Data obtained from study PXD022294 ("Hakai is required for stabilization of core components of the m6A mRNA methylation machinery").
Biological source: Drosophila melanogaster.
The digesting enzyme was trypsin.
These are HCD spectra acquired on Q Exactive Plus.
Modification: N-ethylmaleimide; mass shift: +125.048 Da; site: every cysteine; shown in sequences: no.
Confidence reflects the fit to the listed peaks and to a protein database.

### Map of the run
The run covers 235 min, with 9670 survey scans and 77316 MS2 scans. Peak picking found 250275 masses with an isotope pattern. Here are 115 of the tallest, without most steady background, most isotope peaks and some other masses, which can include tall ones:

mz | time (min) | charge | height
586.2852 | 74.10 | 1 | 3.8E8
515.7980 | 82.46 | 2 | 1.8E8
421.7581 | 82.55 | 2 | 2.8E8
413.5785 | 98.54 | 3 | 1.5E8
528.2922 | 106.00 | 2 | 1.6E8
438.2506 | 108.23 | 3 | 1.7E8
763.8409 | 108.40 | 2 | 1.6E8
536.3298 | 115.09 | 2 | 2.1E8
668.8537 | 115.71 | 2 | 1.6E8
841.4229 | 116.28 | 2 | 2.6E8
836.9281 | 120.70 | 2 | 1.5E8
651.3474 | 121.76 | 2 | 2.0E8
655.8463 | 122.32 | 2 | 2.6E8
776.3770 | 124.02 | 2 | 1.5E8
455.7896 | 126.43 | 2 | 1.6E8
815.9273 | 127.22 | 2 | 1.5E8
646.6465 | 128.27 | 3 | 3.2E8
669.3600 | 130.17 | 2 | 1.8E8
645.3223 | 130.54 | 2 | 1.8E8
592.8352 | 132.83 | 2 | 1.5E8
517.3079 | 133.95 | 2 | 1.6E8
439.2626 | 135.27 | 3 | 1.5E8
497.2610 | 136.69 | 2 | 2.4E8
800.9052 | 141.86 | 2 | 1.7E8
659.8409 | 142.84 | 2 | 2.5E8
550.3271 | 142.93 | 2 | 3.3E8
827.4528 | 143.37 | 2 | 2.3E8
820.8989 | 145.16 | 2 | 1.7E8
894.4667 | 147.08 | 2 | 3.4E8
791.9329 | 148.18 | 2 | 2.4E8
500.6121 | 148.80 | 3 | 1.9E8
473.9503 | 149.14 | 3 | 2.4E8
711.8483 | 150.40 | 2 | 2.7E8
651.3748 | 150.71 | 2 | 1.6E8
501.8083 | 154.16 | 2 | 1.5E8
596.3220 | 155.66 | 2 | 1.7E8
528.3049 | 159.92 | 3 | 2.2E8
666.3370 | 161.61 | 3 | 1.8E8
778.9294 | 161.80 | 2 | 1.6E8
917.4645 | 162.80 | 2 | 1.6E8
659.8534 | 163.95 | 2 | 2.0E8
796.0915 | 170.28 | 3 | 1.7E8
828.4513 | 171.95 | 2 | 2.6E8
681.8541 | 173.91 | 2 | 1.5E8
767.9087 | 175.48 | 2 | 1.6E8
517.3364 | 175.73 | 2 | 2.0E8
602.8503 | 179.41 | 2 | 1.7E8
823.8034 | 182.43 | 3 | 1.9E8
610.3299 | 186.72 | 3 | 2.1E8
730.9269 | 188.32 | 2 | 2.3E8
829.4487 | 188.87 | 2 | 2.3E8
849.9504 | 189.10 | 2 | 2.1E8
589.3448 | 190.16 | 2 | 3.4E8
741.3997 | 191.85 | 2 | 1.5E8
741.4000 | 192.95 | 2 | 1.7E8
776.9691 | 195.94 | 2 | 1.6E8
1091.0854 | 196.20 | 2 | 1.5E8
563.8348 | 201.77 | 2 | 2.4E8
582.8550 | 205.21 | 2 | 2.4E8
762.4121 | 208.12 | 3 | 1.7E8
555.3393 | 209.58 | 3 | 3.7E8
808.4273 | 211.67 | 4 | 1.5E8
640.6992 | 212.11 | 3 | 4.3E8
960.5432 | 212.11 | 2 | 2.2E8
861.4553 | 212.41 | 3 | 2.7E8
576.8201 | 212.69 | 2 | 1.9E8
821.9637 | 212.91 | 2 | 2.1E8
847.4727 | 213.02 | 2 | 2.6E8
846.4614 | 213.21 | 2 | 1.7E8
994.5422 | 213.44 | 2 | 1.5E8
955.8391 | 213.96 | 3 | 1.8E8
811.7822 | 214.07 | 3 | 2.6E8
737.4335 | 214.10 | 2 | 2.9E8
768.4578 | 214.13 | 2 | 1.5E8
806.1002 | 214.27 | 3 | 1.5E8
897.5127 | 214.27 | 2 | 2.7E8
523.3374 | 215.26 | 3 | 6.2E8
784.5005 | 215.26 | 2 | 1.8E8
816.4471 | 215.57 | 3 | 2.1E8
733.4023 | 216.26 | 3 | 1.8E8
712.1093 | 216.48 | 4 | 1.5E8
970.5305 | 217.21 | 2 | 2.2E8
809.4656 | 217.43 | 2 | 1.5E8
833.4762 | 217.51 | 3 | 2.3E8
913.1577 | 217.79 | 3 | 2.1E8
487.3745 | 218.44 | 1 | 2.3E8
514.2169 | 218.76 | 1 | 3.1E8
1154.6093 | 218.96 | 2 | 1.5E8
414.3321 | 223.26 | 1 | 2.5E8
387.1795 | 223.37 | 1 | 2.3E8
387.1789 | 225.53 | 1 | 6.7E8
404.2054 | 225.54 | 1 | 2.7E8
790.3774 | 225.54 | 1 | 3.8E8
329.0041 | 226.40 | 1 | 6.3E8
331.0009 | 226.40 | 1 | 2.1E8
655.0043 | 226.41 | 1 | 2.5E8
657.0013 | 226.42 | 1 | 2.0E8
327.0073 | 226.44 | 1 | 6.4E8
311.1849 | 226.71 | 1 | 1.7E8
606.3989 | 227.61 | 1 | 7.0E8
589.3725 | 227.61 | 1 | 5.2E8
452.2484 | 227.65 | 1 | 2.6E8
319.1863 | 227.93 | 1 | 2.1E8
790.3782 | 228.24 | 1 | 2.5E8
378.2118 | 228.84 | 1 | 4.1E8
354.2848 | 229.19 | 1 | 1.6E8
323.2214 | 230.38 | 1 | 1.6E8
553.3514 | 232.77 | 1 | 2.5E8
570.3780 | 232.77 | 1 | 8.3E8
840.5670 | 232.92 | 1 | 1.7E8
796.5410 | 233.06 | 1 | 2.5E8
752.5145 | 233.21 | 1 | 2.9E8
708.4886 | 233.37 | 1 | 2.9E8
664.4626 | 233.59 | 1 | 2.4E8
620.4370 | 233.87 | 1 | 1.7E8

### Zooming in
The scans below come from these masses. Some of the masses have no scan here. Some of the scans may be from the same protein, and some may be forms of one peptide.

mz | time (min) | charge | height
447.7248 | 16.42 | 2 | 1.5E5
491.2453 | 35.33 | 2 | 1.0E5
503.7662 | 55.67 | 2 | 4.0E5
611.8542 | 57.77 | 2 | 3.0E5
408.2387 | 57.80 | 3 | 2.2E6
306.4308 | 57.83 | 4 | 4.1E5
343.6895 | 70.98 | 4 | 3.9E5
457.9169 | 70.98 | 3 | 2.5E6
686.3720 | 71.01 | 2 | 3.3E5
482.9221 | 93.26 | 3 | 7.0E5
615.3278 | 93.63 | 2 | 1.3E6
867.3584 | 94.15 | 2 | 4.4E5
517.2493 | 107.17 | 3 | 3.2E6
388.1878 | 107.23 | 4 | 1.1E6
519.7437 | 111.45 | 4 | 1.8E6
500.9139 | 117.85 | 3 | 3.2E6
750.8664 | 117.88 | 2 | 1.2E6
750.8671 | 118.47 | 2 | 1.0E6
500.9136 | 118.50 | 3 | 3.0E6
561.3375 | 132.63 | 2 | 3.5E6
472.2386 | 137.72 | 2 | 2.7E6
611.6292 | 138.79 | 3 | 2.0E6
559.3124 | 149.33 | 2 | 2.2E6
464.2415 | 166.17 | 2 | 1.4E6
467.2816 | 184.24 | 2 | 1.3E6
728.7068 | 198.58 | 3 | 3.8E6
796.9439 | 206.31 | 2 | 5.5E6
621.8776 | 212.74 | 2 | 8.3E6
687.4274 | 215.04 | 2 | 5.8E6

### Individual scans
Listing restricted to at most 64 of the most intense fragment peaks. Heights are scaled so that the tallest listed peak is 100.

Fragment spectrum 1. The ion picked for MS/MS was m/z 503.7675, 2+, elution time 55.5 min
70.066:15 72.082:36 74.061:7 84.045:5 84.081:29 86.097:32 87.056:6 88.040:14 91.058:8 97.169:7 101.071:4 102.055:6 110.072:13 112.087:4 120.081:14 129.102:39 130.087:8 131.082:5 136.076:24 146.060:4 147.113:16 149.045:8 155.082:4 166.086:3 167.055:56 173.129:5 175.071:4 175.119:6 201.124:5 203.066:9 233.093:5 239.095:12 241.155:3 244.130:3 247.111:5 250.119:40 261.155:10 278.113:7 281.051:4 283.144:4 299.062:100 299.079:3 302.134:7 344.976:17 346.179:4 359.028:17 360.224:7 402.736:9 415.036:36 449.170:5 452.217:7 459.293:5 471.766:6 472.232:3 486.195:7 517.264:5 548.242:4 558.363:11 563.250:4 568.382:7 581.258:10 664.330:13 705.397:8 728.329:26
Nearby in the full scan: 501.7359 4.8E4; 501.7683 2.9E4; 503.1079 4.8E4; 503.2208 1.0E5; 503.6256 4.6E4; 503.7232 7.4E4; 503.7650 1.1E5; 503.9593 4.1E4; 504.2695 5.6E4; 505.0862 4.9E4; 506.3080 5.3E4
Peak identities:
  129.102 y(1)-H2O+
  72.082 immonium V
  84.081 immonium K-NH3
  147.113 y(1)+
  88.040 immonium D
  558.363 y(5)+
  261.155 y(2)+
  203.066 b(2)+
  402.736 y(7)++
  705.397 y(6)+
  130.087 y(1)-NH3+
  360.224 y(3)+
  302.134 b(3)+
  87.056 immonium N
  471.766 parent-CH4SO++
  449.170 b(4)+
  459.293 y(4)+
  548.242 b(5)+
  175.071 a(2)+
  244.130 y(2)-NH3+
Suggested sequence: SDVM[Oxidation]VVVNK (confidence 99%)
From: Apoptosome protein Dark (Dark, Q7KLI1)

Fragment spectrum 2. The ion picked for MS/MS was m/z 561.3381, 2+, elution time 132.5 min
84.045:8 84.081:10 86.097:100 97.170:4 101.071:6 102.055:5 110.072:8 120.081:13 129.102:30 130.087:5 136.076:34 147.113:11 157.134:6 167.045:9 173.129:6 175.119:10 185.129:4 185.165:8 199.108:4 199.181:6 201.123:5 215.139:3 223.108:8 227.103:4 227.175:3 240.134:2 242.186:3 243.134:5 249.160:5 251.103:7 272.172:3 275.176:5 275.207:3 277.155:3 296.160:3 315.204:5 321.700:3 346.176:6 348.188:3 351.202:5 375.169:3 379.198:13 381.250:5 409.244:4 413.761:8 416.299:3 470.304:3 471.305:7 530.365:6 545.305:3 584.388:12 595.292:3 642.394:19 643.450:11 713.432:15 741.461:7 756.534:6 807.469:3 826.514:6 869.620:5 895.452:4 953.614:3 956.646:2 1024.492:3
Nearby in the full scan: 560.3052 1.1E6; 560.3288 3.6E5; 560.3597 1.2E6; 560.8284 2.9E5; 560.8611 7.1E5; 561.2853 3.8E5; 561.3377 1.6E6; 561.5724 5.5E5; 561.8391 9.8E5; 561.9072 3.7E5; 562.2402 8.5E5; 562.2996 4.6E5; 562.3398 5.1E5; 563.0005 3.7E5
Peak identities:
  86.097 immonium L/I
  129.102 y(1)-H2O+
  713.432 y(6)+
  584.388 y(5)+
  147.113 y(1)+
  84.081 immonium K-NH3
  84.045 a(1)+
  413.761 y(7)++
  471.305 y(4)+
  101.071 immonium Q
  826.514 y(7)+
  130.087 y(1)-NH3+
  201.123 y(2)-NH3+
  315.204 y(3)+
  381.250 a(4)+
  102.055 immonium E
  409.244 b(4)+
  807.469 b(7)+
  296.160 b(3)+
  470.304 y(8)++
Suggested sequence: [Gln->pyro-Glu]-QALLELRPAK (confidence 99%)
From: Apoptosome protein Dark (Dark, Q7KLI1)
Looks chimeric with: YSLLLAAIKK, 2+, precursor 560.36. Ions: b(2)+ 251.103, y(2)+ 275.207, y(5)+ 530.365, y(6)+ 643.450, y(7)+ 756.534, y(8)+ 869.620, y(9)+ 956.646

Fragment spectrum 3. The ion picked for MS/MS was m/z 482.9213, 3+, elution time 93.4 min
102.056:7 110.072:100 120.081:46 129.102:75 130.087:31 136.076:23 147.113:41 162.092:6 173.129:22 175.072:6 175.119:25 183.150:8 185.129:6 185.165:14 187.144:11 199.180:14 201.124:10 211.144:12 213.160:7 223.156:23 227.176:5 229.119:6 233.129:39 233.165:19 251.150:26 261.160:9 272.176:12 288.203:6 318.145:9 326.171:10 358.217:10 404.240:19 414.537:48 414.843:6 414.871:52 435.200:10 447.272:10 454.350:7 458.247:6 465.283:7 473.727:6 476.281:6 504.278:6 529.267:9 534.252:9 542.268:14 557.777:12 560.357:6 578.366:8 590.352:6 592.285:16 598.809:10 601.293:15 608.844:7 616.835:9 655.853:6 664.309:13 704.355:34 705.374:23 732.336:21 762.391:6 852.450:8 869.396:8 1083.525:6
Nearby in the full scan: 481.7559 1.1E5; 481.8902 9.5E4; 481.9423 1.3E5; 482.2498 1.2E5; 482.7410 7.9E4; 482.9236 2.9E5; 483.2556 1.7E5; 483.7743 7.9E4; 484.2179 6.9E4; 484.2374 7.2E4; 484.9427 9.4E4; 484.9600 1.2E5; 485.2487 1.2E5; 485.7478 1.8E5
Peak identities:
  110.072 immonium H
  129.102 y(1)-H2O+
  147.113 y(1)+
  130.087 y(1)-NH3+
  251.150 b(2)+
  223.156 a(2)+
  732.336 y(6)+
  592.285 b(10)-H2O++
  601.293 b(10)++
  542.268 y(9)++
  557.777 b(9)++
  358.217 b(6)++
  598.809 y(10)++
  435.200 y(7)++
  447.272 b(4)-H2O+
  529.267 b(8)++
  578.366 b(5)+
  869.396 y(7)+
  465.283 b(4)+
  560.357 b(5)-H2O+
  504.278 y(5)+
  1083.525 y(9)+
Suggested sequence: HLITLHCNGSVK (confidence 99%)
From: Apoptosome protein Dark (Dark, Q7KLI1)

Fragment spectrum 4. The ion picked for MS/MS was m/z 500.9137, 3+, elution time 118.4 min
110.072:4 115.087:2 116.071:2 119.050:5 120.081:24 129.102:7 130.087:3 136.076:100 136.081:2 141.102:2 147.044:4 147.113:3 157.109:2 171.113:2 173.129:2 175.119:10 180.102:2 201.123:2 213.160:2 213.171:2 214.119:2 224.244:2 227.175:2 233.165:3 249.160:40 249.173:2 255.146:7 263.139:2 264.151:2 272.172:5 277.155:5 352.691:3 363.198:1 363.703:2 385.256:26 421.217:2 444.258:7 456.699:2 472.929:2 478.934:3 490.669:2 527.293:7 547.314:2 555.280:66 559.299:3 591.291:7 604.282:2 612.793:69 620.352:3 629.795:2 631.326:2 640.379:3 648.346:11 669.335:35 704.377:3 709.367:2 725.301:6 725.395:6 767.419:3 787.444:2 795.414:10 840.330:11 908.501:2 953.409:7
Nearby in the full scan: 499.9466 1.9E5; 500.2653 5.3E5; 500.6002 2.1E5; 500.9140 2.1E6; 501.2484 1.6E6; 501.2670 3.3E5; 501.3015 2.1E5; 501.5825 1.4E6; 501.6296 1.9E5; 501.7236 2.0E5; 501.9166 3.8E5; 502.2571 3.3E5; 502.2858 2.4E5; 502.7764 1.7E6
Peak identities:
  136.076 immonium Y
  612.793 y(9)++
  555.280 y(8)++
  249.160 a(2)+
  669.335 y(10)++
  385.256 y(3)+
  175.119 y(1)+
  255.146 y(2)-NH3+
  725.395 y(6)+
  272.172 y(2)+
  277.155 b(2)+
  604.282 y(9)-NH3++
  157.109 y(1)-H2O+
  363.198 y(6)++
Suggested sequence: YLDCRPQDLPR (confidence 99%)
From: Apoptosome protein Dark (Dark, Q7KLI1)
Looks chimeric with: RVAYSAFLM[Oxidation]ATPR, 3+, precursor 500.27. Ions: y(4)+ 444.258, y(5)+ 591.291, b(6)+ 648.346, y(6)+ 704.377, b(7)+ 795.414, b(8)+ 908.501

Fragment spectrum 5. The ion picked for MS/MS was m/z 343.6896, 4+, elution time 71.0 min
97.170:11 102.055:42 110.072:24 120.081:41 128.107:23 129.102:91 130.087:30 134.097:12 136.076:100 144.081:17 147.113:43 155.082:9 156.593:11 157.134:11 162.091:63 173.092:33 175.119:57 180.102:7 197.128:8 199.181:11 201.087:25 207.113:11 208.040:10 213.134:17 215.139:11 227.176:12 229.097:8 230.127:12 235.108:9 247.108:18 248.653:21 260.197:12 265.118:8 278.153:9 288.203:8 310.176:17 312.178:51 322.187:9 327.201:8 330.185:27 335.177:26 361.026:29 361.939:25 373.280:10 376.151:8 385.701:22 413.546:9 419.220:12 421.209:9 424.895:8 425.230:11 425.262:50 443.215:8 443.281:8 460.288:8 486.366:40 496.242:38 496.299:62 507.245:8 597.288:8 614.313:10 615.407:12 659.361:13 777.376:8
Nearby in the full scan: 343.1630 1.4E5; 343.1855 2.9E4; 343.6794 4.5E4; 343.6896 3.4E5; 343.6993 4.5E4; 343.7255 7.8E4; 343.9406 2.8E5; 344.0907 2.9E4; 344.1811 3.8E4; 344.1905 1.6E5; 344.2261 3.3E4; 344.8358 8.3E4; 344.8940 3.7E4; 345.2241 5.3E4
Peak identities:
  136.076 immonium Y
  496.299 y(4)+
  175.119 y(1)+
  312.178 y(2)+
  425.262 y(3)+
  102.055 immonium E
  330.185 y(5)++
  110.072 immonium H
  385.701 y(6)-H2O++
  248.653 y(4)++
  213.134 y(3)++
  659.361 y(5)+
  425.230 y(10)+++ 13C
  156.593 y(2)++
  322.187 int(ALH)
  507.245 y(8)-H2O++
  424.895 y(10)+++
  443.215 y(7)-NH3++
Suggested sequence: VKLENEYALHR (confidence 99%)
From: Apoptosome protein Dark (Dark, Q7KLI1)

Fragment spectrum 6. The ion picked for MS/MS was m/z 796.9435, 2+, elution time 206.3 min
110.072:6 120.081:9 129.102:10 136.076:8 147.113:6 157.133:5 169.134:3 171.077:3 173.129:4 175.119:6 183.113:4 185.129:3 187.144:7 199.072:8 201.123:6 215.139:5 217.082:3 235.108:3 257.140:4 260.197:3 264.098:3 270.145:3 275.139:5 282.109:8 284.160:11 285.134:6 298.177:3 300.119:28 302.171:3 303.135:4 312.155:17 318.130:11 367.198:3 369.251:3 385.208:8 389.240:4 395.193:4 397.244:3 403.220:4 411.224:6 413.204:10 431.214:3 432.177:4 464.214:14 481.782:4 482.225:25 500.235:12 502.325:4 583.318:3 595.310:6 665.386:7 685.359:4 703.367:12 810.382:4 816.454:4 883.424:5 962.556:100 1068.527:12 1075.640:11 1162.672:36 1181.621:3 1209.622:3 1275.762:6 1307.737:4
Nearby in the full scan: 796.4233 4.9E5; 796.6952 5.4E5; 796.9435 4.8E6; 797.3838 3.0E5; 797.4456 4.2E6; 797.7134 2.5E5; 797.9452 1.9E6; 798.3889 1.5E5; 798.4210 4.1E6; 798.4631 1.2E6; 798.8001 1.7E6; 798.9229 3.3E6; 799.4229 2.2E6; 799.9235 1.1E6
Peak identities:
  962.556 y(8)+
  1162.672 y(10)+
  300.119 b(3)-H2O+
  500.235 b(5)-H2O+
  703.367 int(PSIYLE)
  1075.640 y(9)+
  318.130 b(3)+
  284.160 int(STI-H2O)
  413.204 b(4)-H2O+
  129.102 y(1)-H2O+
  385.208 int(SIPS)
  136.076 immonium Y
  199.072 b(2)-H2O+
  665.386 y(5)+
  187.144 int(TI-CO)
  1275.762 y(11)+
  201.123 int(IS)
  147.113 y(1)+
  215.139 int(TI)
  183.113 int(IS-H2O)
  389.240 y(3)+
  403.220 a(4)+
  481.782 y(8)++
  173.129 int(IS-CO)
  502.325 y(4)+
  217.082 b(2)+
  431.214 b(4)+
  298.177 int(SIP)
  302.171 int(STI)
  260.197 y(2)+
Suggested sequence: ESTISIPSIYLELK (confidence 99%)
From: Apoptosome protein Dark (Dark, Q7KLI1)

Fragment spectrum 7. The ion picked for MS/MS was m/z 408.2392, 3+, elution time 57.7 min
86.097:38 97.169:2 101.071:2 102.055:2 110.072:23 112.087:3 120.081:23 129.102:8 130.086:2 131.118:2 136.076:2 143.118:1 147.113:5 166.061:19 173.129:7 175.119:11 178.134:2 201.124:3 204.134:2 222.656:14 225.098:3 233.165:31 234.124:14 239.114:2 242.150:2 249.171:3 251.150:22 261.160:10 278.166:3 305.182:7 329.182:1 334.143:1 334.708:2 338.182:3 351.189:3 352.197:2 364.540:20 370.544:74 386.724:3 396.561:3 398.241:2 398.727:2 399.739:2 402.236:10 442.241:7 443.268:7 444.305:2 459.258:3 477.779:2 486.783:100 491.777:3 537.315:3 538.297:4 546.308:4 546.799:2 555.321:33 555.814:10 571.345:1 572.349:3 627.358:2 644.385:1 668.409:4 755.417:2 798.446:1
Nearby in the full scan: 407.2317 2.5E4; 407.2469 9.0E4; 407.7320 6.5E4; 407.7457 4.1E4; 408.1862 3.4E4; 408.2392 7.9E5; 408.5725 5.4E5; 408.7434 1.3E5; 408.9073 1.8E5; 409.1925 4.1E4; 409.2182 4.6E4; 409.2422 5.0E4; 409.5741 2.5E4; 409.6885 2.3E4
Peak identities:
  486.783 y(8)++
  370.544 y(9)+++
  86.097 immonium L/I
  110.072 immonium H
  251.150 b(2)+
  222.656 y(3)++
  175.119 y(1)+
  402.236 parent-H2O+++
  443.268 y(7)++
  173.129 int(SI-CO)
  546.308 y(9)-H2O++
  386.724 y(6)++
  225.098 int(HS)
  201.124 int(SI)
  112.087 immonium R-NH3
  338.182 b(3)+
  102.055 immonium E
  477.779 y(8)-H2O++
  755.417 y(6)-NH3+
  546.799 y(9)-NH3++
  101.071 immonium Q
  627.358 y(5)-NH3+
  242.150 int(IQ)
  444.305 y(3)+
  644.385 y(5)+
  329.182 int(SIQ)
Suggested sequence: IHSIQAELRR (confidence 99%)
From: Apoptosome protein Dark (Dark, Q7KLI1)

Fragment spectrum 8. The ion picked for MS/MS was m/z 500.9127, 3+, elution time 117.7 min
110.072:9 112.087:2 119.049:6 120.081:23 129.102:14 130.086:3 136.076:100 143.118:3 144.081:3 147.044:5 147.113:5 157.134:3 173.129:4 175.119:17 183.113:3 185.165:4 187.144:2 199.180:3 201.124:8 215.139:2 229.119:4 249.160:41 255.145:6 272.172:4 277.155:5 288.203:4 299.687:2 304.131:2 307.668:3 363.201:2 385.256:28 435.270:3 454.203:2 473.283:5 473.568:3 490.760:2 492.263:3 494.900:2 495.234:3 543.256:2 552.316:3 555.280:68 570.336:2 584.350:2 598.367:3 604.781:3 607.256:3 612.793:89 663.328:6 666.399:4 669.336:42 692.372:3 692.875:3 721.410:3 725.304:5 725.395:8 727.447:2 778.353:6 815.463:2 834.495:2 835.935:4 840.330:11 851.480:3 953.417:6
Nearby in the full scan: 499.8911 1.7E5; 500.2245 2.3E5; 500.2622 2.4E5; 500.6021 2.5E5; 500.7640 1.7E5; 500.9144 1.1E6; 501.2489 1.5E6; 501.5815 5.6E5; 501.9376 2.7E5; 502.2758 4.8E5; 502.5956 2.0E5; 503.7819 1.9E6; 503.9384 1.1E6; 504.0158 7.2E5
Same precursor as scan 4. Shared peaks include that scan's y(1)+, y(2)+, y(3)+, y(6)+, y(6)++, y(8)++, y(9)++ and y(10)++.
Peak identities:
  136.076 immonium Y
  612.793 y(9)++
  555.280 y(8)++
  669.336 y(10)++
  249.160 a(2)+
  385.256 y(3)+
  175.119 y(1)+
  725.395 y(6)+
  201.124 int(LD-CO)
  255.145 y(2)-NH3+
  277.155 b(2)+
  272.172 y(2)+
  229.119 int(LD)
  495.234 parent-NH3+++
  112.087 immonium R-NH3
  363.201 y(6)++
Suggested sequence: YLDCRPQDLPR (confidence 99%)
From: Apoptosome protein Dark (Dark, Q7KLI1)

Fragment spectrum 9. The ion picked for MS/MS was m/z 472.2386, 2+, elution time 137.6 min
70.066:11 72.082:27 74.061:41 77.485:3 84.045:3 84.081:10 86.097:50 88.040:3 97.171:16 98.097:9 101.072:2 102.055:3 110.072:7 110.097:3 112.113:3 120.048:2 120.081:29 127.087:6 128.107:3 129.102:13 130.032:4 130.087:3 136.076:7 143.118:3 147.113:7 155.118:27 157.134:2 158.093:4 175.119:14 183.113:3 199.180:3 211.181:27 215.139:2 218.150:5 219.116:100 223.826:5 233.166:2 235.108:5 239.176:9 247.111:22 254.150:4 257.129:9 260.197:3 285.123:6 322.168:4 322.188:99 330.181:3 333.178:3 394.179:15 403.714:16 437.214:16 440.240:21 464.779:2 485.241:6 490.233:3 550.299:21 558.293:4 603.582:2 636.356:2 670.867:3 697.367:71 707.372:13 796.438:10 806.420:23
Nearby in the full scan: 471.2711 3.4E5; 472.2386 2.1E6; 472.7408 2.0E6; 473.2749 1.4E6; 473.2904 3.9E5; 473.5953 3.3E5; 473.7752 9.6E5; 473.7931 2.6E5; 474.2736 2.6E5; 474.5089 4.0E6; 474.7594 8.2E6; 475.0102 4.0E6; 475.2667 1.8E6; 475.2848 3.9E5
Peak identities:
  219.116 a(2)+
  322.188 y(2)+
  697.367 y(5)+
  86.097 immonium L/I
  120.081 immonium F
  72.082 immonium V
  247.111 b(2)+
  440.240 parent-CH4SO++
  550.299 y(4)+
  437.214 y(3)+
  394.179 b(3)+
  175.119 y(1)+
  796.438 y(6)+
  158.093 y(1)-NH3+
  558.293 b(5)-CH4SO+
  88.040 immonium D
  330.181 b(3)-CH4SO+
  183.113 b(2)-CH4SO+
  120.048 a(1)+
Suggested sequence: M[Oxidation]VFLDFR (confidence 99%)
From: Apoptosome protein Dark (Dark, Q7KLI1)

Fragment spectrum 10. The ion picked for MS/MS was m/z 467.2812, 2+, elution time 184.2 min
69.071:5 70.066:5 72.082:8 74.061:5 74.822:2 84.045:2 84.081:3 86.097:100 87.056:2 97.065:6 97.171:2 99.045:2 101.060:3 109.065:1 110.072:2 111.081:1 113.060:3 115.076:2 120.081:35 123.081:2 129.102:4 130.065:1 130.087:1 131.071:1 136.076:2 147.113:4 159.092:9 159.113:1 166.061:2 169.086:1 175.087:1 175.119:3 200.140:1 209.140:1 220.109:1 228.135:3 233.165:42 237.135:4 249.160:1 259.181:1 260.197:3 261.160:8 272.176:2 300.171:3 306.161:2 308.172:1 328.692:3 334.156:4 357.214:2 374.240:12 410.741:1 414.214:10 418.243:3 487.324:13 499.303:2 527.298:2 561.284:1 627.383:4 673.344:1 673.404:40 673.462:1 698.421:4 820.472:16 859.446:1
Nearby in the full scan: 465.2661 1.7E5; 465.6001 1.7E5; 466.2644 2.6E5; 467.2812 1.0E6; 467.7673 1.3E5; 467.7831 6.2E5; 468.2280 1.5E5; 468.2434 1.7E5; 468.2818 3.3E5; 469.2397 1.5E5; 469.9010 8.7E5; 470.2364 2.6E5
Peak identities:
  86.097 immonium L/I
  233.165 a(2)+
  673.404 y(5)+
  120.081 immonium F
  820.472 y(6)+
  487.324 y(4)+
  374.240 y(3)+
  414.214 int(WLN)
  159.092 immonium W
  261.160 b(2)+
  129.102 y(1)-H2O+
  334.156 int(FW)
  147.113 y(1)+
  84.081 immonium K-NH3
  328.692 y(5)-NH3++
  260.197 y(2)+
  228.135 int(LN)
  300.171 int(WL)
  357.214 y(3)-NH3+
  87.056 immonium N
  527.298 int(WLNL)
  272.176 int(WL-CO)
  306.161 int(FW-CO)
  200.140 int(LN-CO)
  130.087 y(1)-NH3+
  410.741 y(6)++
  561.284 int(FWLN)
Suggested sequence: IFWLNLK (confidence 99%)
From: Apoptosome protein Dark (Dark, Q7KLI1)

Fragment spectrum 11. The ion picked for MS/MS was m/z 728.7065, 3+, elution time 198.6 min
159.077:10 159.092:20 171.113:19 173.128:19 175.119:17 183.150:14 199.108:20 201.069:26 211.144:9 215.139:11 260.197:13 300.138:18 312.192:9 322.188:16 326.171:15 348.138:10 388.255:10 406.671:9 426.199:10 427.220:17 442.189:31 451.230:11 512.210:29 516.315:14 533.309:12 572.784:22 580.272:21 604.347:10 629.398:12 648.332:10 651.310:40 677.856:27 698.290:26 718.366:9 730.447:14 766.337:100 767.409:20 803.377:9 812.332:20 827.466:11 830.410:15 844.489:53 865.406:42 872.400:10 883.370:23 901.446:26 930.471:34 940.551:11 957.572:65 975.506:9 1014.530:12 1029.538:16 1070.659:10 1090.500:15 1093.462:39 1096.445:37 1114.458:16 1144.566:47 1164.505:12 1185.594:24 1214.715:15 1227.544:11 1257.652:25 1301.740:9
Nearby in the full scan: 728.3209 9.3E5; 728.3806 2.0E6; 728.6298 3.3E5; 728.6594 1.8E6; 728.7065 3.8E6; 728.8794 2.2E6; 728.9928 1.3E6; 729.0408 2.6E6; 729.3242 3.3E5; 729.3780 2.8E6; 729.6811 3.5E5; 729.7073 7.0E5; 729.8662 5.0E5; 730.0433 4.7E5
Peak identities:
  957.572 y(8)+
  844.489 y(7)+
  1096.445 b(11)-H2O+
  442.189 b(8)++
  512.210 b(5)+
  698.290 b(6)+
  883.370 b(8)+
  159.092 immonium W
  812.332 b(7)+
  1114.458 b(11)+
  1214.715 y(11)+
  730.447 y(6)+
  516.315 y(4)+
  260.197 y(2)+
  629.398 y(5)+
  940.551 y(8)-NH3+
  1227.544 b(12)+
  827.466 y(7)-NH3+
  388.255 y(3)+
  1070.659 y(9)+
  406.671 b(7)++
  1301.740 y(12)+
Suggested sequence: HDSTAWNASGSILNTLQQLK (confidence 99%)
From: Apoptosome protein Dark (Dark, Q7KLI1)
Looks chimeric with: TWKEVCFACVDAEEFR, 3+, precursor 728.32. Ions: y(1)+ 175.119, y(2)+ 322.188, y(3)+ 451.230, y(4)+ 580.272, y(5)+ 651.310, y(6)+ 766.337, y(7)+ 865.406, b(6)+ 872.400, b(8)+ 1090.500, y(8)+ 1093.462, y(9)+ 1164.505

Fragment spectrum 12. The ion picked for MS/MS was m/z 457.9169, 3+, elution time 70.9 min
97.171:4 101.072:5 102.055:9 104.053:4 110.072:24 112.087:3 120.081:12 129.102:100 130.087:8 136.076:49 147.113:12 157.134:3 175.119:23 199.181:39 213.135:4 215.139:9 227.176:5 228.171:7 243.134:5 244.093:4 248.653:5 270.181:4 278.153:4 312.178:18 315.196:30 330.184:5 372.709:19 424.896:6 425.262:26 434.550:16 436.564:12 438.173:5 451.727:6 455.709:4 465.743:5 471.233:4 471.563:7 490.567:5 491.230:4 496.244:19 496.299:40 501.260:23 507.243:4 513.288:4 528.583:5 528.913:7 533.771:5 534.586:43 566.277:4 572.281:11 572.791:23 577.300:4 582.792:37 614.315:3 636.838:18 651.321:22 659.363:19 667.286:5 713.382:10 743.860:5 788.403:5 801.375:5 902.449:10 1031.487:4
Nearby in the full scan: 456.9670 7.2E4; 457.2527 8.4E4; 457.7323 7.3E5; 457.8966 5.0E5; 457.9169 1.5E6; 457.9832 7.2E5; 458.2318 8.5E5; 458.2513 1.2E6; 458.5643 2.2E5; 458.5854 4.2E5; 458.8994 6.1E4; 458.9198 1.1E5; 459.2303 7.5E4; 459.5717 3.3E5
The same neutral mass as scan 5, in a different charge state and at about the same time. Recurring here: scan 5's y(2)+, y(3)+, y(3)++, y(4)+, y(4)++, y(5)+, y(5)++ and y(10)+++.
Peak identities:
  136.076 immonium Y
  496.299 y(4)+
  425.262 y(3)+
  110.072 immonium H
  175.119 y(1)+
  572.791 y(9)++
  659.363 y(5)+
  312.178 y(2)+
  636.838 y(10)++
  713.382 b(6)+
  902.449 y(7)+
  102.055 immonium E
  228.171 b(2)+
  424.896 y(10)+++
  451.727 y(7)++
  330.184 y(5)++
  788.403 y(6)+
  248.653 y(4)++
  1031.487 y(8)+
  507.243 y(8)-H2O++
  213.135 y(3)++
  112.087 immonium R-NH3
Suggested sequence: VKLENEYALHR (confidence 99%)
From: Apoptosome protein Dark (Dark, Q7KLI1)

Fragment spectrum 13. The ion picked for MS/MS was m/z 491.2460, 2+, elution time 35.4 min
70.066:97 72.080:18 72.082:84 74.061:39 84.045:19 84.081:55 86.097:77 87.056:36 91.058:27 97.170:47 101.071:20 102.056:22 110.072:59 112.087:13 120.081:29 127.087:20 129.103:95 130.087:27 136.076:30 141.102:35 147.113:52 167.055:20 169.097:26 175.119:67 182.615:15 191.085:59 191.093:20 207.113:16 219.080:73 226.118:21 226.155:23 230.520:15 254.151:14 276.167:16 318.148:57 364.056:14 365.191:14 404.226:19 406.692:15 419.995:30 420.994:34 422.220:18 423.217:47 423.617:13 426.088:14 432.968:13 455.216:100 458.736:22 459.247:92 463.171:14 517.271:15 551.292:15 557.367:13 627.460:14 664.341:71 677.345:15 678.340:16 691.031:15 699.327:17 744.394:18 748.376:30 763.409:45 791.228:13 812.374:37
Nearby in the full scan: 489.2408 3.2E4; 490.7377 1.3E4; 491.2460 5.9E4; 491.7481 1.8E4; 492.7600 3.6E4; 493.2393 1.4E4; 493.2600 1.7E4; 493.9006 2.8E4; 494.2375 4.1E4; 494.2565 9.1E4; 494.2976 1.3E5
Peak identities:
  129.103 y(1)-H2O+
  459.247 parent-CH4SO++
  72.082 immonium V
  219.080 b(2)+
  664.341 y(5)+
  191.085 a(2)+
  318.148 b(3)+
  84.081 immonium K-NH3
  147.113 y(1)+
  763.409 y(6)+
  87.056 immonium N
  120.081 immonium F
  130.087 y(1)-NH3+
  101.071 immonium Q
  84.045 immonium Q-NH3
  517.271 y(4)+
  254.151 b(3)-CH4SO+
Suggested sequence: M[Oxidation]AVFNQQK (confidence 55%)
From: Apoptosome protein Dark (Dark, Q7KLI1), if the peptide is right

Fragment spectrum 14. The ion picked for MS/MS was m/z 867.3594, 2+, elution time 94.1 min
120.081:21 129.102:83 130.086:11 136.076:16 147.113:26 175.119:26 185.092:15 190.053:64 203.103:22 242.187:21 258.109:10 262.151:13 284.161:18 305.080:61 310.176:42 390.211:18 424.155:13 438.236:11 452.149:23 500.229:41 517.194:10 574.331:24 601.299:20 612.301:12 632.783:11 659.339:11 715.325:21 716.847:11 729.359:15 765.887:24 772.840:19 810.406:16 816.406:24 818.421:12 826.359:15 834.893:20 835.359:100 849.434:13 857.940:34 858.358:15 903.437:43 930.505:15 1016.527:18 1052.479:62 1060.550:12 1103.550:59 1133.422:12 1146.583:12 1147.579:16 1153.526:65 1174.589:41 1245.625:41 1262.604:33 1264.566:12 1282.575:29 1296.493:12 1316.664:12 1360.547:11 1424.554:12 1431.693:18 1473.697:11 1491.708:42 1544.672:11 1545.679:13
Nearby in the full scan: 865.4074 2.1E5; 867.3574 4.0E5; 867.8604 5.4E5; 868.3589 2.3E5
Peak identities:
  835.359 parent-CH4SO++
  129.102 y(1)-H2O+
  1153.526 y(9)+
  190.053 b(1)+
  1052.479 y(8)+
  305.080 b(2)+
  310.176 y(2)+
  1282.575 y(10)+
  147.113 y(1)+
  452.149 b(3)+
  120.081 immonium F
  715.325 y(11)++
  601.299 y(4)+
  772.840 y(12)++
  136.076 immonium Y
  858.358 parent-H2O++
  729.359 y(5)+
  424.155 a(3)+
  1545.679 y(12)+ 13C
  1133.422 b(9)+
  1296.493 b(10)+
  1264.566 y(10)-H2O+
  1424.554 b(11)+
  1360.547 b(11)-CH4SO+
  130.086 y(1)-NH3+
  438.236 y(3)+
  632.783 y(10)-H2O++
  1544.672 y(12)+
  517.194 b(4)-CH4SO+
Suggested sequence: [Acetyl]-M[Oxidation]DFETGEHQYQYK (confidence 99%)
From: Apoptosome protein Dark (Dark, Q7KLI1)

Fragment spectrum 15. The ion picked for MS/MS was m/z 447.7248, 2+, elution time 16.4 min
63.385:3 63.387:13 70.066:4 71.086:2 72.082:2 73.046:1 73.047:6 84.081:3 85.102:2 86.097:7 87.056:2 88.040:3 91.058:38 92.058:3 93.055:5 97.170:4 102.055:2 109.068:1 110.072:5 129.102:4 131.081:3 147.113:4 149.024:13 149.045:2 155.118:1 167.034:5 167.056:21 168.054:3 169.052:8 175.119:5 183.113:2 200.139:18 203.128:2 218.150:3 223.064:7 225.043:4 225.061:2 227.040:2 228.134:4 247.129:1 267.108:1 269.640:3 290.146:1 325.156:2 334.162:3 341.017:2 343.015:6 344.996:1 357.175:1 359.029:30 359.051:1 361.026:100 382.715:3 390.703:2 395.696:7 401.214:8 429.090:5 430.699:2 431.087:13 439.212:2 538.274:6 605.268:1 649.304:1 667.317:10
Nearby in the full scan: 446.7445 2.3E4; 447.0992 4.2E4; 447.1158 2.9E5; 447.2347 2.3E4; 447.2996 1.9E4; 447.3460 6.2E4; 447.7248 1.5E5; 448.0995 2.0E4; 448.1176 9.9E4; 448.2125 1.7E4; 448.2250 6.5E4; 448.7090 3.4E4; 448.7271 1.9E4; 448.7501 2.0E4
Peak identities:
  200.139 a(2)+
  667.317 y(5)+
  401.214 y(3)+
  86.097 immonium L/I
  538.274 y(4)+
  175.119 y(1)+
  110.072 immonium H
  228.134 b(2)+
  70.066 immonium P
  334.162 y(5)++
  269.640 y(4)++
  439.212 parent-NH3++
  390.703 y(6)++
  87.056 a(1)+
  325.156 y(5)-H2O++
  102.055 immonium E
  357.175 b(3)+
  649.304 y(5)-H2O+
Suggested sequence: NIEHPER (confidence 95%)
From: Apoptosome protein Dark (Dark, Q7KLI1)

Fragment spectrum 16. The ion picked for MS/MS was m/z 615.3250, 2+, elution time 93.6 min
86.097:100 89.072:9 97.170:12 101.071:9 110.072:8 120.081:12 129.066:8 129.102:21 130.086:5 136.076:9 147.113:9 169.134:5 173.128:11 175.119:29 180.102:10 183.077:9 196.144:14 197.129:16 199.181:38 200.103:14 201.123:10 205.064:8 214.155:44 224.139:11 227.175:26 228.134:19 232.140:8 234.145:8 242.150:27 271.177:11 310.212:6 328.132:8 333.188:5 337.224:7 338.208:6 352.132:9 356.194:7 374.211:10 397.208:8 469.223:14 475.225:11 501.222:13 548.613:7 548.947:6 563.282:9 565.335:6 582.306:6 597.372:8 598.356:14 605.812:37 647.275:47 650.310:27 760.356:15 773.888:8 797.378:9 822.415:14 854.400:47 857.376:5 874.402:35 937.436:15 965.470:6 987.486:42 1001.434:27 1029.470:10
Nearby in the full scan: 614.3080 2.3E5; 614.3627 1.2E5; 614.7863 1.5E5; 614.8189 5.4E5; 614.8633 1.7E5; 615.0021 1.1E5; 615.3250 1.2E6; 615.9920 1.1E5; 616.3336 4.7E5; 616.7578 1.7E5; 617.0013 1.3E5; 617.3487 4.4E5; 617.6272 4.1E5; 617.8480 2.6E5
Peak identities:
  86.097 immonium L/I
  647.275 y(6)+
  214.155 a(2)+
  987.486 y(9)+
  199.181 int(II-CO)
  605.812 parent-H2O++
  874.402 y(8)+
  175.119 y(1)+
  242.150 b(2)+
  227.175 int(II)
  228.134 int(IN)
  760.356 y(7)+
  224.139 b(2)-H2O+
  475.225 y(4)+
  101.071 a(1)+
  232.140 y(2)+
  337.224 b(3)-H2O+
  338.208 b(3)-NH3+
  565.335 b(5)-NH3+
  857.376 y(8)-NH3+
Suggested sequence: QIINLGDNEGR as its M+1 isotope (confidence 90%)
From: Apoptosome protein Dark (Dark, Q7KLI1)

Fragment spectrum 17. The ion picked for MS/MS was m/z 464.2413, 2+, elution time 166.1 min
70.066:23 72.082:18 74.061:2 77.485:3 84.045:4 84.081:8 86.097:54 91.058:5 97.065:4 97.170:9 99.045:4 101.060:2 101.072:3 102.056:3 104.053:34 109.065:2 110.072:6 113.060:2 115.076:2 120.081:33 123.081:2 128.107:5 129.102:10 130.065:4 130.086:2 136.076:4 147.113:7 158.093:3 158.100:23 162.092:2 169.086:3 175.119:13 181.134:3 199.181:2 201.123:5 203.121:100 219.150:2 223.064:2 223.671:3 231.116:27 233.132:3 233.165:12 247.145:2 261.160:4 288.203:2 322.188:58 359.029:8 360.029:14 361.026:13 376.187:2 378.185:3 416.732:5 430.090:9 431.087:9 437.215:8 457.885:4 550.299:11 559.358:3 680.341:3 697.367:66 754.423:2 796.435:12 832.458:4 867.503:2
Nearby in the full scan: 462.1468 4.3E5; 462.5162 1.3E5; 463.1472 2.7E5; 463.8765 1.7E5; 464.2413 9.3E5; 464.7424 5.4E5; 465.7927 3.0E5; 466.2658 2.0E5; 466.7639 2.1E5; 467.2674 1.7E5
Against scan 9, the neutral mass is about 15.99 Da lighter. Recurring here: that scan's y(1)+, y(2)+, y(3)+, y(4)+, y(5)+ and y(6)+. Moved by the same mass: scan 9's b(2)+ to 231.116, b(3)+ to 378.185.
Peak identities:
  203.121 a(2)+
  697.367 y(5)+
  322.188 y(2)+
  86.097 immonium L/I
  104.053 immonium M
  120.081 immonium F
  231.116 b(2)+
  72.082 immonium V
  175.119 y(1)+
  233.165 int(FL-CO)
  796.435 y(6)+
  550.299 y(4)+
  437.215 y(3)+
  261.160 int(FL)
  158.093 y(1)-NH3+
  378.185 b(3)+
  680.341 y(5)-NH3+
  219.150 int(VF-CO)
  376.187 int(FLD)
  247.145 int(VF)
Suggested sequence: MVFLDFR (confidence 99%)
From: Apoptosome protein Dark (Dark, Q7KLI1)

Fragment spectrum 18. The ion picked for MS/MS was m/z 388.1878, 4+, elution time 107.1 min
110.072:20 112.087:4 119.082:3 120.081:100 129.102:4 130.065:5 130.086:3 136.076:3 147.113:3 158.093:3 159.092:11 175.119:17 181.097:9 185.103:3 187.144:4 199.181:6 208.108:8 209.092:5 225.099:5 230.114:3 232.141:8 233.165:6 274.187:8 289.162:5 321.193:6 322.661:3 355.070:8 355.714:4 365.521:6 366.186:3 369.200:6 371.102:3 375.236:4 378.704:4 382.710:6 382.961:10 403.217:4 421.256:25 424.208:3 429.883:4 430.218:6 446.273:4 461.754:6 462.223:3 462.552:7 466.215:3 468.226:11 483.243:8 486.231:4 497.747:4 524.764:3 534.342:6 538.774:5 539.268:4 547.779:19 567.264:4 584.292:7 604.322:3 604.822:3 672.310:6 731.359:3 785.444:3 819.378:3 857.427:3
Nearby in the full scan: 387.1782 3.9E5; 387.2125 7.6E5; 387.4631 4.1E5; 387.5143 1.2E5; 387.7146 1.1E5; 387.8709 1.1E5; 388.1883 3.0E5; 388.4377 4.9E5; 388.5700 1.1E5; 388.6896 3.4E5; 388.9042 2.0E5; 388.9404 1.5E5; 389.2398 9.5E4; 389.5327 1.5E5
Peak identities:
  120.081 immonium F
  110.072 immonium H
  175.119 y(1)+
  468.226 y(11)+++
  159.092 immonium W
  483.243 y(4)+
  232.141 y(2)+
  584.292 y(5)+
  369.200 y(3)+
  486.231 int(DDRV)
  112.087 immonium R-NH3
  429.883 y(10)+++
  567.264 y(5)-NH3+
  819.378 b(6)+
  185.103 y(3)++
  366.186 y(6)++
  466.215 y(4)-NH3+
  158.093 y(1)-NH3+
  731.359 y(6)+
Suggested sequence: FDDRVWFTNHGR (confidence 99%)
From: Apoptosome protein Dark (Dark, Q7KLI1)

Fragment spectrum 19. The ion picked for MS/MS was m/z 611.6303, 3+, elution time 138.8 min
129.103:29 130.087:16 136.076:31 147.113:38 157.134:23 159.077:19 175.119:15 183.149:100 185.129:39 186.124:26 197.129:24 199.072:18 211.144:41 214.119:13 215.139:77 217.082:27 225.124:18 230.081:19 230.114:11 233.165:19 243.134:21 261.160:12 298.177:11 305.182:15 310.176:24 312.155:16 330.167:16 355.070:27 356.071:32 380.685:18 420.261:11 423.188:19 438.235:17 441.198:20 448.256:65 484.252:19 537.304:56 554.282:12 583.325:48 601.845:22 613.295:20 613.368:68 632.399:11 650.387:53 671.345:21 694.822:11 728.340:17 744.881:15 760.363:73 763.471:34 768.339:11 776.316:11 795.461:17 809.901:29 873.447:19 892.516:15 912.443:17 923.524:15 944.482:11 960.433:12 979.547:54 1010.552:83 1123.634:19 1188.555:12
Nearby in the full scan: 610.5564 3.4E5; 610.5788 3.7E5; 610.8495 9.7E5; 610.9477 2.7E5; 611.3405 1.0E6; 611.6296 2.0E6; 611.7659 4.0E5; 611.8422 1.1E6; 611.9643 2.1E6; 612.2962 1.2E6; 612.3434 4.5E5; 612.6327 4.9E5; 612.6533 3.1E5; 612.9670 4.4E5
Peak identities:
  760.363 b(7)+
  185.129 b(2)+
  147.113 y(1)+
  129.103 y(1)-H2O+
  157.134 a(2)+
  613.295 y(5)+
  484.252 y(4)+
  873.447 y(7)+
  380.685 y(6)++
  130.087 y(1)-NH3+
  1188.555 y(10)+
  960.433 b(9)+
  694.822 y(12)++
  768.339 y(13)++
  944.482 y(8)+
Suggested sequence: IALM[Oxidation]AEDEAIFEEAHK (confidence 99%)
From: Apoptosome protein Dark (Dark, Q7KLI1)

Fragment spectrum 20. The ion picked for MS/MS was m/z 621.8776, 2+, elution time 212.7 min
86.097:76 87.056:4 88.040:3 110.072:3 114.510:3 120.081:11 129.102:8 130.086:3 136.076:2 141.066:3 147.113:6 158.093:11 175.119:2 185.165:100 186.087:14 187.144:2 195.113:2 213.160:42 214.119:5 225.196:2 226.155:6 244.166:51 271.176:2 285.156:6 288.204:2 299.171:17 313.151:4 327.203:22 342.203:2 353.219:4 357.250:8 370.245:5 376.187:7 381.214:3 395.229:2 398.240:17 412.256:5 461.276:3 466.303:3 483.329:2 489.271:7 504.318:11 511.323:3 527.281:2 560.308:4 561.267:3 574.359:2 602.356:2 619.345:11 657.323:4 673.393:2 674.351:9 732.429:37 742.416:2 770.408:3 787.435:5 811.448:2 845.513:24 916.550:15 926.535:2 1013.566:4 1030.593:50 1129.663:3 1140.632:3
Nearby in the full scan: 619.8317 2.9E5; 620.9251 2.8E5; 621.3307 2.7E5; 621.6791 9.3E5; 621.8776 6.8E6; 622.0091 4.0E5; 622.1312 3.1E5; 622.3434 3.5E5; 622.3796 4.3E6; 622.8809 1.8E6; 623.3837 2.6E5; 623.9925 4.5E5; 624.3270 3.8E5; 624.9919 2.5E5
Peak identities:
  185.165 a(2)+
  86.097 immonium L/I
  244.166 y(2)+
  1030.593 y(9)+
  213.160 b(2)+
  732.429 y(6)+
  845.513 y(7)+
  327.203 b(3)+
  398.240 b(4)+
  299.171 int(NAI)
  916.550 y(8)+
  186.087 int(NA)
  158.093 int(NA-CO)
  120.081 immonium F
  619.345 y(5)+
  504.318 y(4)+
  357.250 y(3)+
  129.102 y(1)-H2O+
  376.187 int(LDF)
  489.271 int(ILDF)
  226.155 y(2)-H2O+
  147.113 y(1)+
  285.156 int(VNA)
  214.119 int(VN)
  370.245 a(4)+
  412.256 int(NAIL)
  1013.566 y(9)-NH3+
  87.056 immonium N
  511.323 b(5)+
  1129.663 y(10)+
  130.086 y(1)-NH3+
  88.040 immonium D
  381.214 b(4)-NH3+
  483.329 a(5)+
  342.203 int(ILD)
Suggested sequence: LVNAILDFLPK (confidence 99%)
From: Apoptosome protein Dark (Dark, Q7KLI1)

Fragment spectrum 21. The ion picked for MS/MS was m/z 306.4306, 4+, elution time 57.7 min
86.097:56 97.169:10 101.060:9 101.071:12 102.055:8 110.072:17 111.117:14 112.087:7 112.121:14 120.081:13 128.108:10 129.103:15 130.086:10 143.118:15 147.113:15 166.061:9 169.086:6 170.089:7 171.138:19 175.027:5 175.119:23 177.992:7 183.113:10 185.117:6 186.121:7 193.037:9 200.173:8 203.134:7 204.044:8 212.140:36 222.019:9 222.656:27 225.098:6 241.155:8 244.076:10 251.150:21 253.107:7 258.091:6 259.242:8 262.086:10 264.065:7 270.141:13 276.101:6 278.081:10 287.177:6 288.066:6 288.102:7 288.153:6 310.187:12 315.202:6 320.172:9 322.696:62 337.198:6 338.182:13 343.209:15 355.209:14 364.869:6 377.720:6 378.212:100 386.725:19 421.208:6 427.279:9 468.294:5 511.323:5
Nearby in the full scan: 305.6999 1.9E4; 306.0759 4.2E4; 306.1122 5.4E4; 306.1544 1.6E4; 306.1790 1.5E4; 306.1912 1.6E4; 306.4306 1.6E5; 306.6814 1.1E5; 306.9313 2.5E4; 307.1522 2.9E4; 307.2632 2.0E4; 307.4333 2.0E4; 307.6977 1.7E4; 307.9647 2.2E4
The same neutral mass as scan 7, in a different charge state and at about the same time. Shared peaks include that scan's b(2)+, b(3)+, y(1)+, y(3)++ and y(6)++.
Peak identities:
  378.212 y(6)-NH3++
  322.696 y(5)++
  86.097 immonium L/I
  222.656 y(3)++
  175.119 y(1)+
  251.150 b(2)+
  386.725 y(6)++
  110.072 immonium H
  338.182 b(3)+
  310.187 a(3)+
  101.071 immonium Q
  320.172 b(3)-H2O+
  427.279 y(3)-NH3+
  102.055 immonium E
  112.087 immonium R-NH3
  225.098 int(HS)
  287.177 y(4)++
  377.720 y(6)-H2O++
Suggested sequence: IHSIQAELRR (confidence 99%)
From: Apoptosome protein Dark (Dark, Q7KLI1)

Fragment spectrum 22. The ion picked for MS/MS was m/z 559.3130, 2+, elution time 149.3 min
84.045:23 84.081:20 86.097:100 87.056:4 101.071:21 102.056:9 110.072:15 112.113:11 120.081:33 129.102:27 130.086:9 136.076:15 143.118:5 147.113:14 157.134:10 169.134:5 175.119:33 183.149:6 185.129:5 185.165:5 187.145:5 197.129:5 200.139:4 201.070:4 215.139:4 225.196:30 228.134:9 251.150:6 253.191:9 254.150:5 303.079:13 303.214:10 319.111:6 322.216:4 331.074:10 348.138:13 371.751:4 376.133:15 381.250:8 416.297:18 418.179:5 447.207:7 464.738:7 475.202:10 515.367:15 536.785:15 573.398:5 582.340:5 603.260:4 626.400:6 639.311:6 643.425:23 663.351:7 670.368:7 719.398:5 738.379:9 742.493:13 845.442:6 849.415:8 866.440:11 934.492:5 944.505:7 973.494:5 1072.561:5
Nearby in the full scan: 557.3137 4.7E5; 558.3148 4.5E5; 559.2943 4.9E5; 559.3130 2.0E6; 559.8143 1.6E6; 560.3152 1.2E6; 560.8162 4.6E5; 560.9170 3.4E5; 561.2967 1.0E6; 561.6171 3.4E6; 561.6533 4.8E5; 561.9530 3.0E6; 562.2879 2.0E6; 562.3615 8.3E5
Peak identities:
  86.097 immonium L/I
  120.081 immonium F
  175.119 y(1)+
  84.045 immonium Q-NH3
  643.425 y(5)+
  101.071 immonium Q
  84.081 immonium K-NH3
  416.297 y(3)+
  376.133 b(2)+
  515.367 y(4)+
  348.138 a(2)+
  742.493 y(6)+
  303.214 y(2)+
  475.202 b(3)+
  228.134 int(VQ)
  447.207 a(3)+
  626.400 y(5)-NH3+
  200.139 int(VQ-CO)
  603.260 b(4)+
  322.216 y(5)++
  201.070 a(1)+
  371.751 y(6)++
Suggested sequence: CFVQVLKR (confidence 99%)
From: Apoptosome protein Dark (Dark, Q7KLI1)

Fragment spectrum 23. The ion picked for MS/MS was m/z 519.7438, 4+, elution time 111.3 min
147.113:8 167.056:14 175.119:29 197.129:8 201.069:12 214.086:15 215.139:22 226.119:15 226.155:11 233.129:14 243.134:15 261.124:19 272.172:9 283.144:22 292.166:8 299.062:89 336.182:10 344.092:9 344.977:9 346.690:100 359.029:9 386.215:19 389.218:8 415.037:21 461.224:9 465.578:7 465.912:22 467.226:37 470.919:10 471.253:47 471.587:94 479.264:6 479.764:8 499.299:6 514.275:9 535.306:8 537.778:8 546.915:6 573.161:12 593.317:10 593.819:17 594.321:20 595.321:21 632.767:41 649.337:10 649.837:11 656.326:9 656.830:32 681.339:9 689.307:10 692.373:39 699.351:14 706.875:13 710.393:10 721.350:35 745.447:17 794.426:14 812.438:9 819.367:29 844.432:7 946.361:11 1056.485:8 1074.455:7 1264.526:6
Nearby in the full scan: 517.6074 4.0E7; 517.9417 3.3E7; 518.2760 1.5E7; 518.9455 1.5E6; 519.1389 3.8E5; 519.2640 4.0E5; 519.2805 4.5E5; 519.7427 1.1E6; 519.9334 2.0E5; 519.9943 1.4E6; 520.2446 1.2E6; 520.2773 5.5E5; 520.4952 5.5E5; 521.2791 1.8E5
Peak identities:
  346.690 y(5)++
  632.767 y(9)++
  692.373 y(5)+
  467.226 y(3)+
  819.367 y(12)++
  175.119 y(1)+
  283.144 a(2)+
  595.321 y(4)+
  699.351 b(5)+
  794.426 b(6)-H2O+
  573.161 int(CDND)
  689.307 y(10)++
  812.438 b(6)+
  681.339 b(5)-H2O+
  461.224 y(7)++
  389.218 int(YKP)
  1264.526 y(9)+
Suggested sequence: FYKPYICDNDPKYER (confidence 99%)
From: Apoptosome protein Dark (Dark, Q7KLI1)

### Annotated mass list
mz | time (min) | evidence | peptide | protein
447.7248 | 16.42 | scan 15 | NIEHPER | Dark
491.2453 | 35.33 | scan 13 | M[Oxidation]AVFNQQK (uncertain) | Dark, if the peptide is right
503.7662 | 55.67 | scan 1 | SDVM[Oxidation]VVVNK | Dark
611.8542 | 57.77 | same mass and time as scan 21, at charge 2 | IHSIQAELRR | Dark
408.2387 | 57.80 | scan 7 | IHSIQAELRR | Dark
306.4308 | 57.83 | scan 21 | IHSIQAELRR | Dark
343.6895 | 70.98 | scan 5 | VKLENEYALHR | Dark
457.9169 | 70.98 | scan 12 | VKLENEYALHR | Dark
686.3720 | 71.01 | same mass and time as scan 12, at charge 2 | VKLENEYALHR | Dark
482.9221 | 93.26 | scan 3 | HLITLHCNGSVK | Dark
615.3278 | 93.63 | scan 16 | QIINLGDNEGR as its M+1 isotope | Dark
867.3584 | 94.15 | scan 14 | [Acetyl]-M[Oxidation]DFETGEHQYQYK | Dark
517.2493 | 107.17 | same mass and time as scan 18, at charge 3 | FDDRVWFTNHGR | Dark
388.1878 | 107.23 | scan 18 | FDDRVWFTNHGR | Dark
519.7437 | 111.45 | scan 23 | FYKPYICDNDPKYER | Dark
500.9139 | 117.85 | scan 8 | YLDCRPQDLPR | Dark
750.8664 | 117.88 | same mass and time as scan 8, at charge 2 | YLDCRPQDLPR | Dark
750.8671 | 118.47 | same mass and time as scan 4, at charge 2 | YLDCRPQDLPR | Dark
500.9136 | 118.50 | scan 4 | YLDCRPQDLPR | Dark
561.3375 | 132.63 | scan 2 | [Gln->pyro-Glu]-QALLELRPAK | Dark
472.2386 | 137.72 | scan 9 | M[Oxidation]VFLDFR | Dark
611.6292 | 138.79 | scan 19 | IALM[Oxidation]AEDEAIFEEAHK | Dark
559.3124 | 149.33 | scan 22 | CFVQVLKR | Dark
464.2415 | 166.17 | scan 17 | MVFLDFR | Dark
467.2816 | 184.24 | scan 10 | IFWLNLK | Dark
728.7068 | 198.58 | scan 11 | HDSTAWNASGSILNTLQQLK | Dark
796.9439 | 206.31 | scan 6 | ESTISIPSIYLELK | Dark
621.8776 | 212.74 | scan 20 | LVNAILDFLPK | Dark
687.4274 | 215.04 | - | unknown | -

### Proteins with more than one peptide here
- Scans 1, 2, 3, 4, 5, 6, 7, 8, 9, 10, 11, 12, 14, 15, 16, 17, 18, 19, 20, 21, 22 and 23: 18 peptides of Apoptosome protein Dark (Dark, Q7KLI1). These scans cover residues 1-13, 136-145, 178-184, 221-230, 304-314, 396-404, 417-441, 477-483, 489-495, 503-548, 564-579, 584-595, 601-611, 665-676 and 770-777 of its 1440 residues. Scan 13 may belong here too.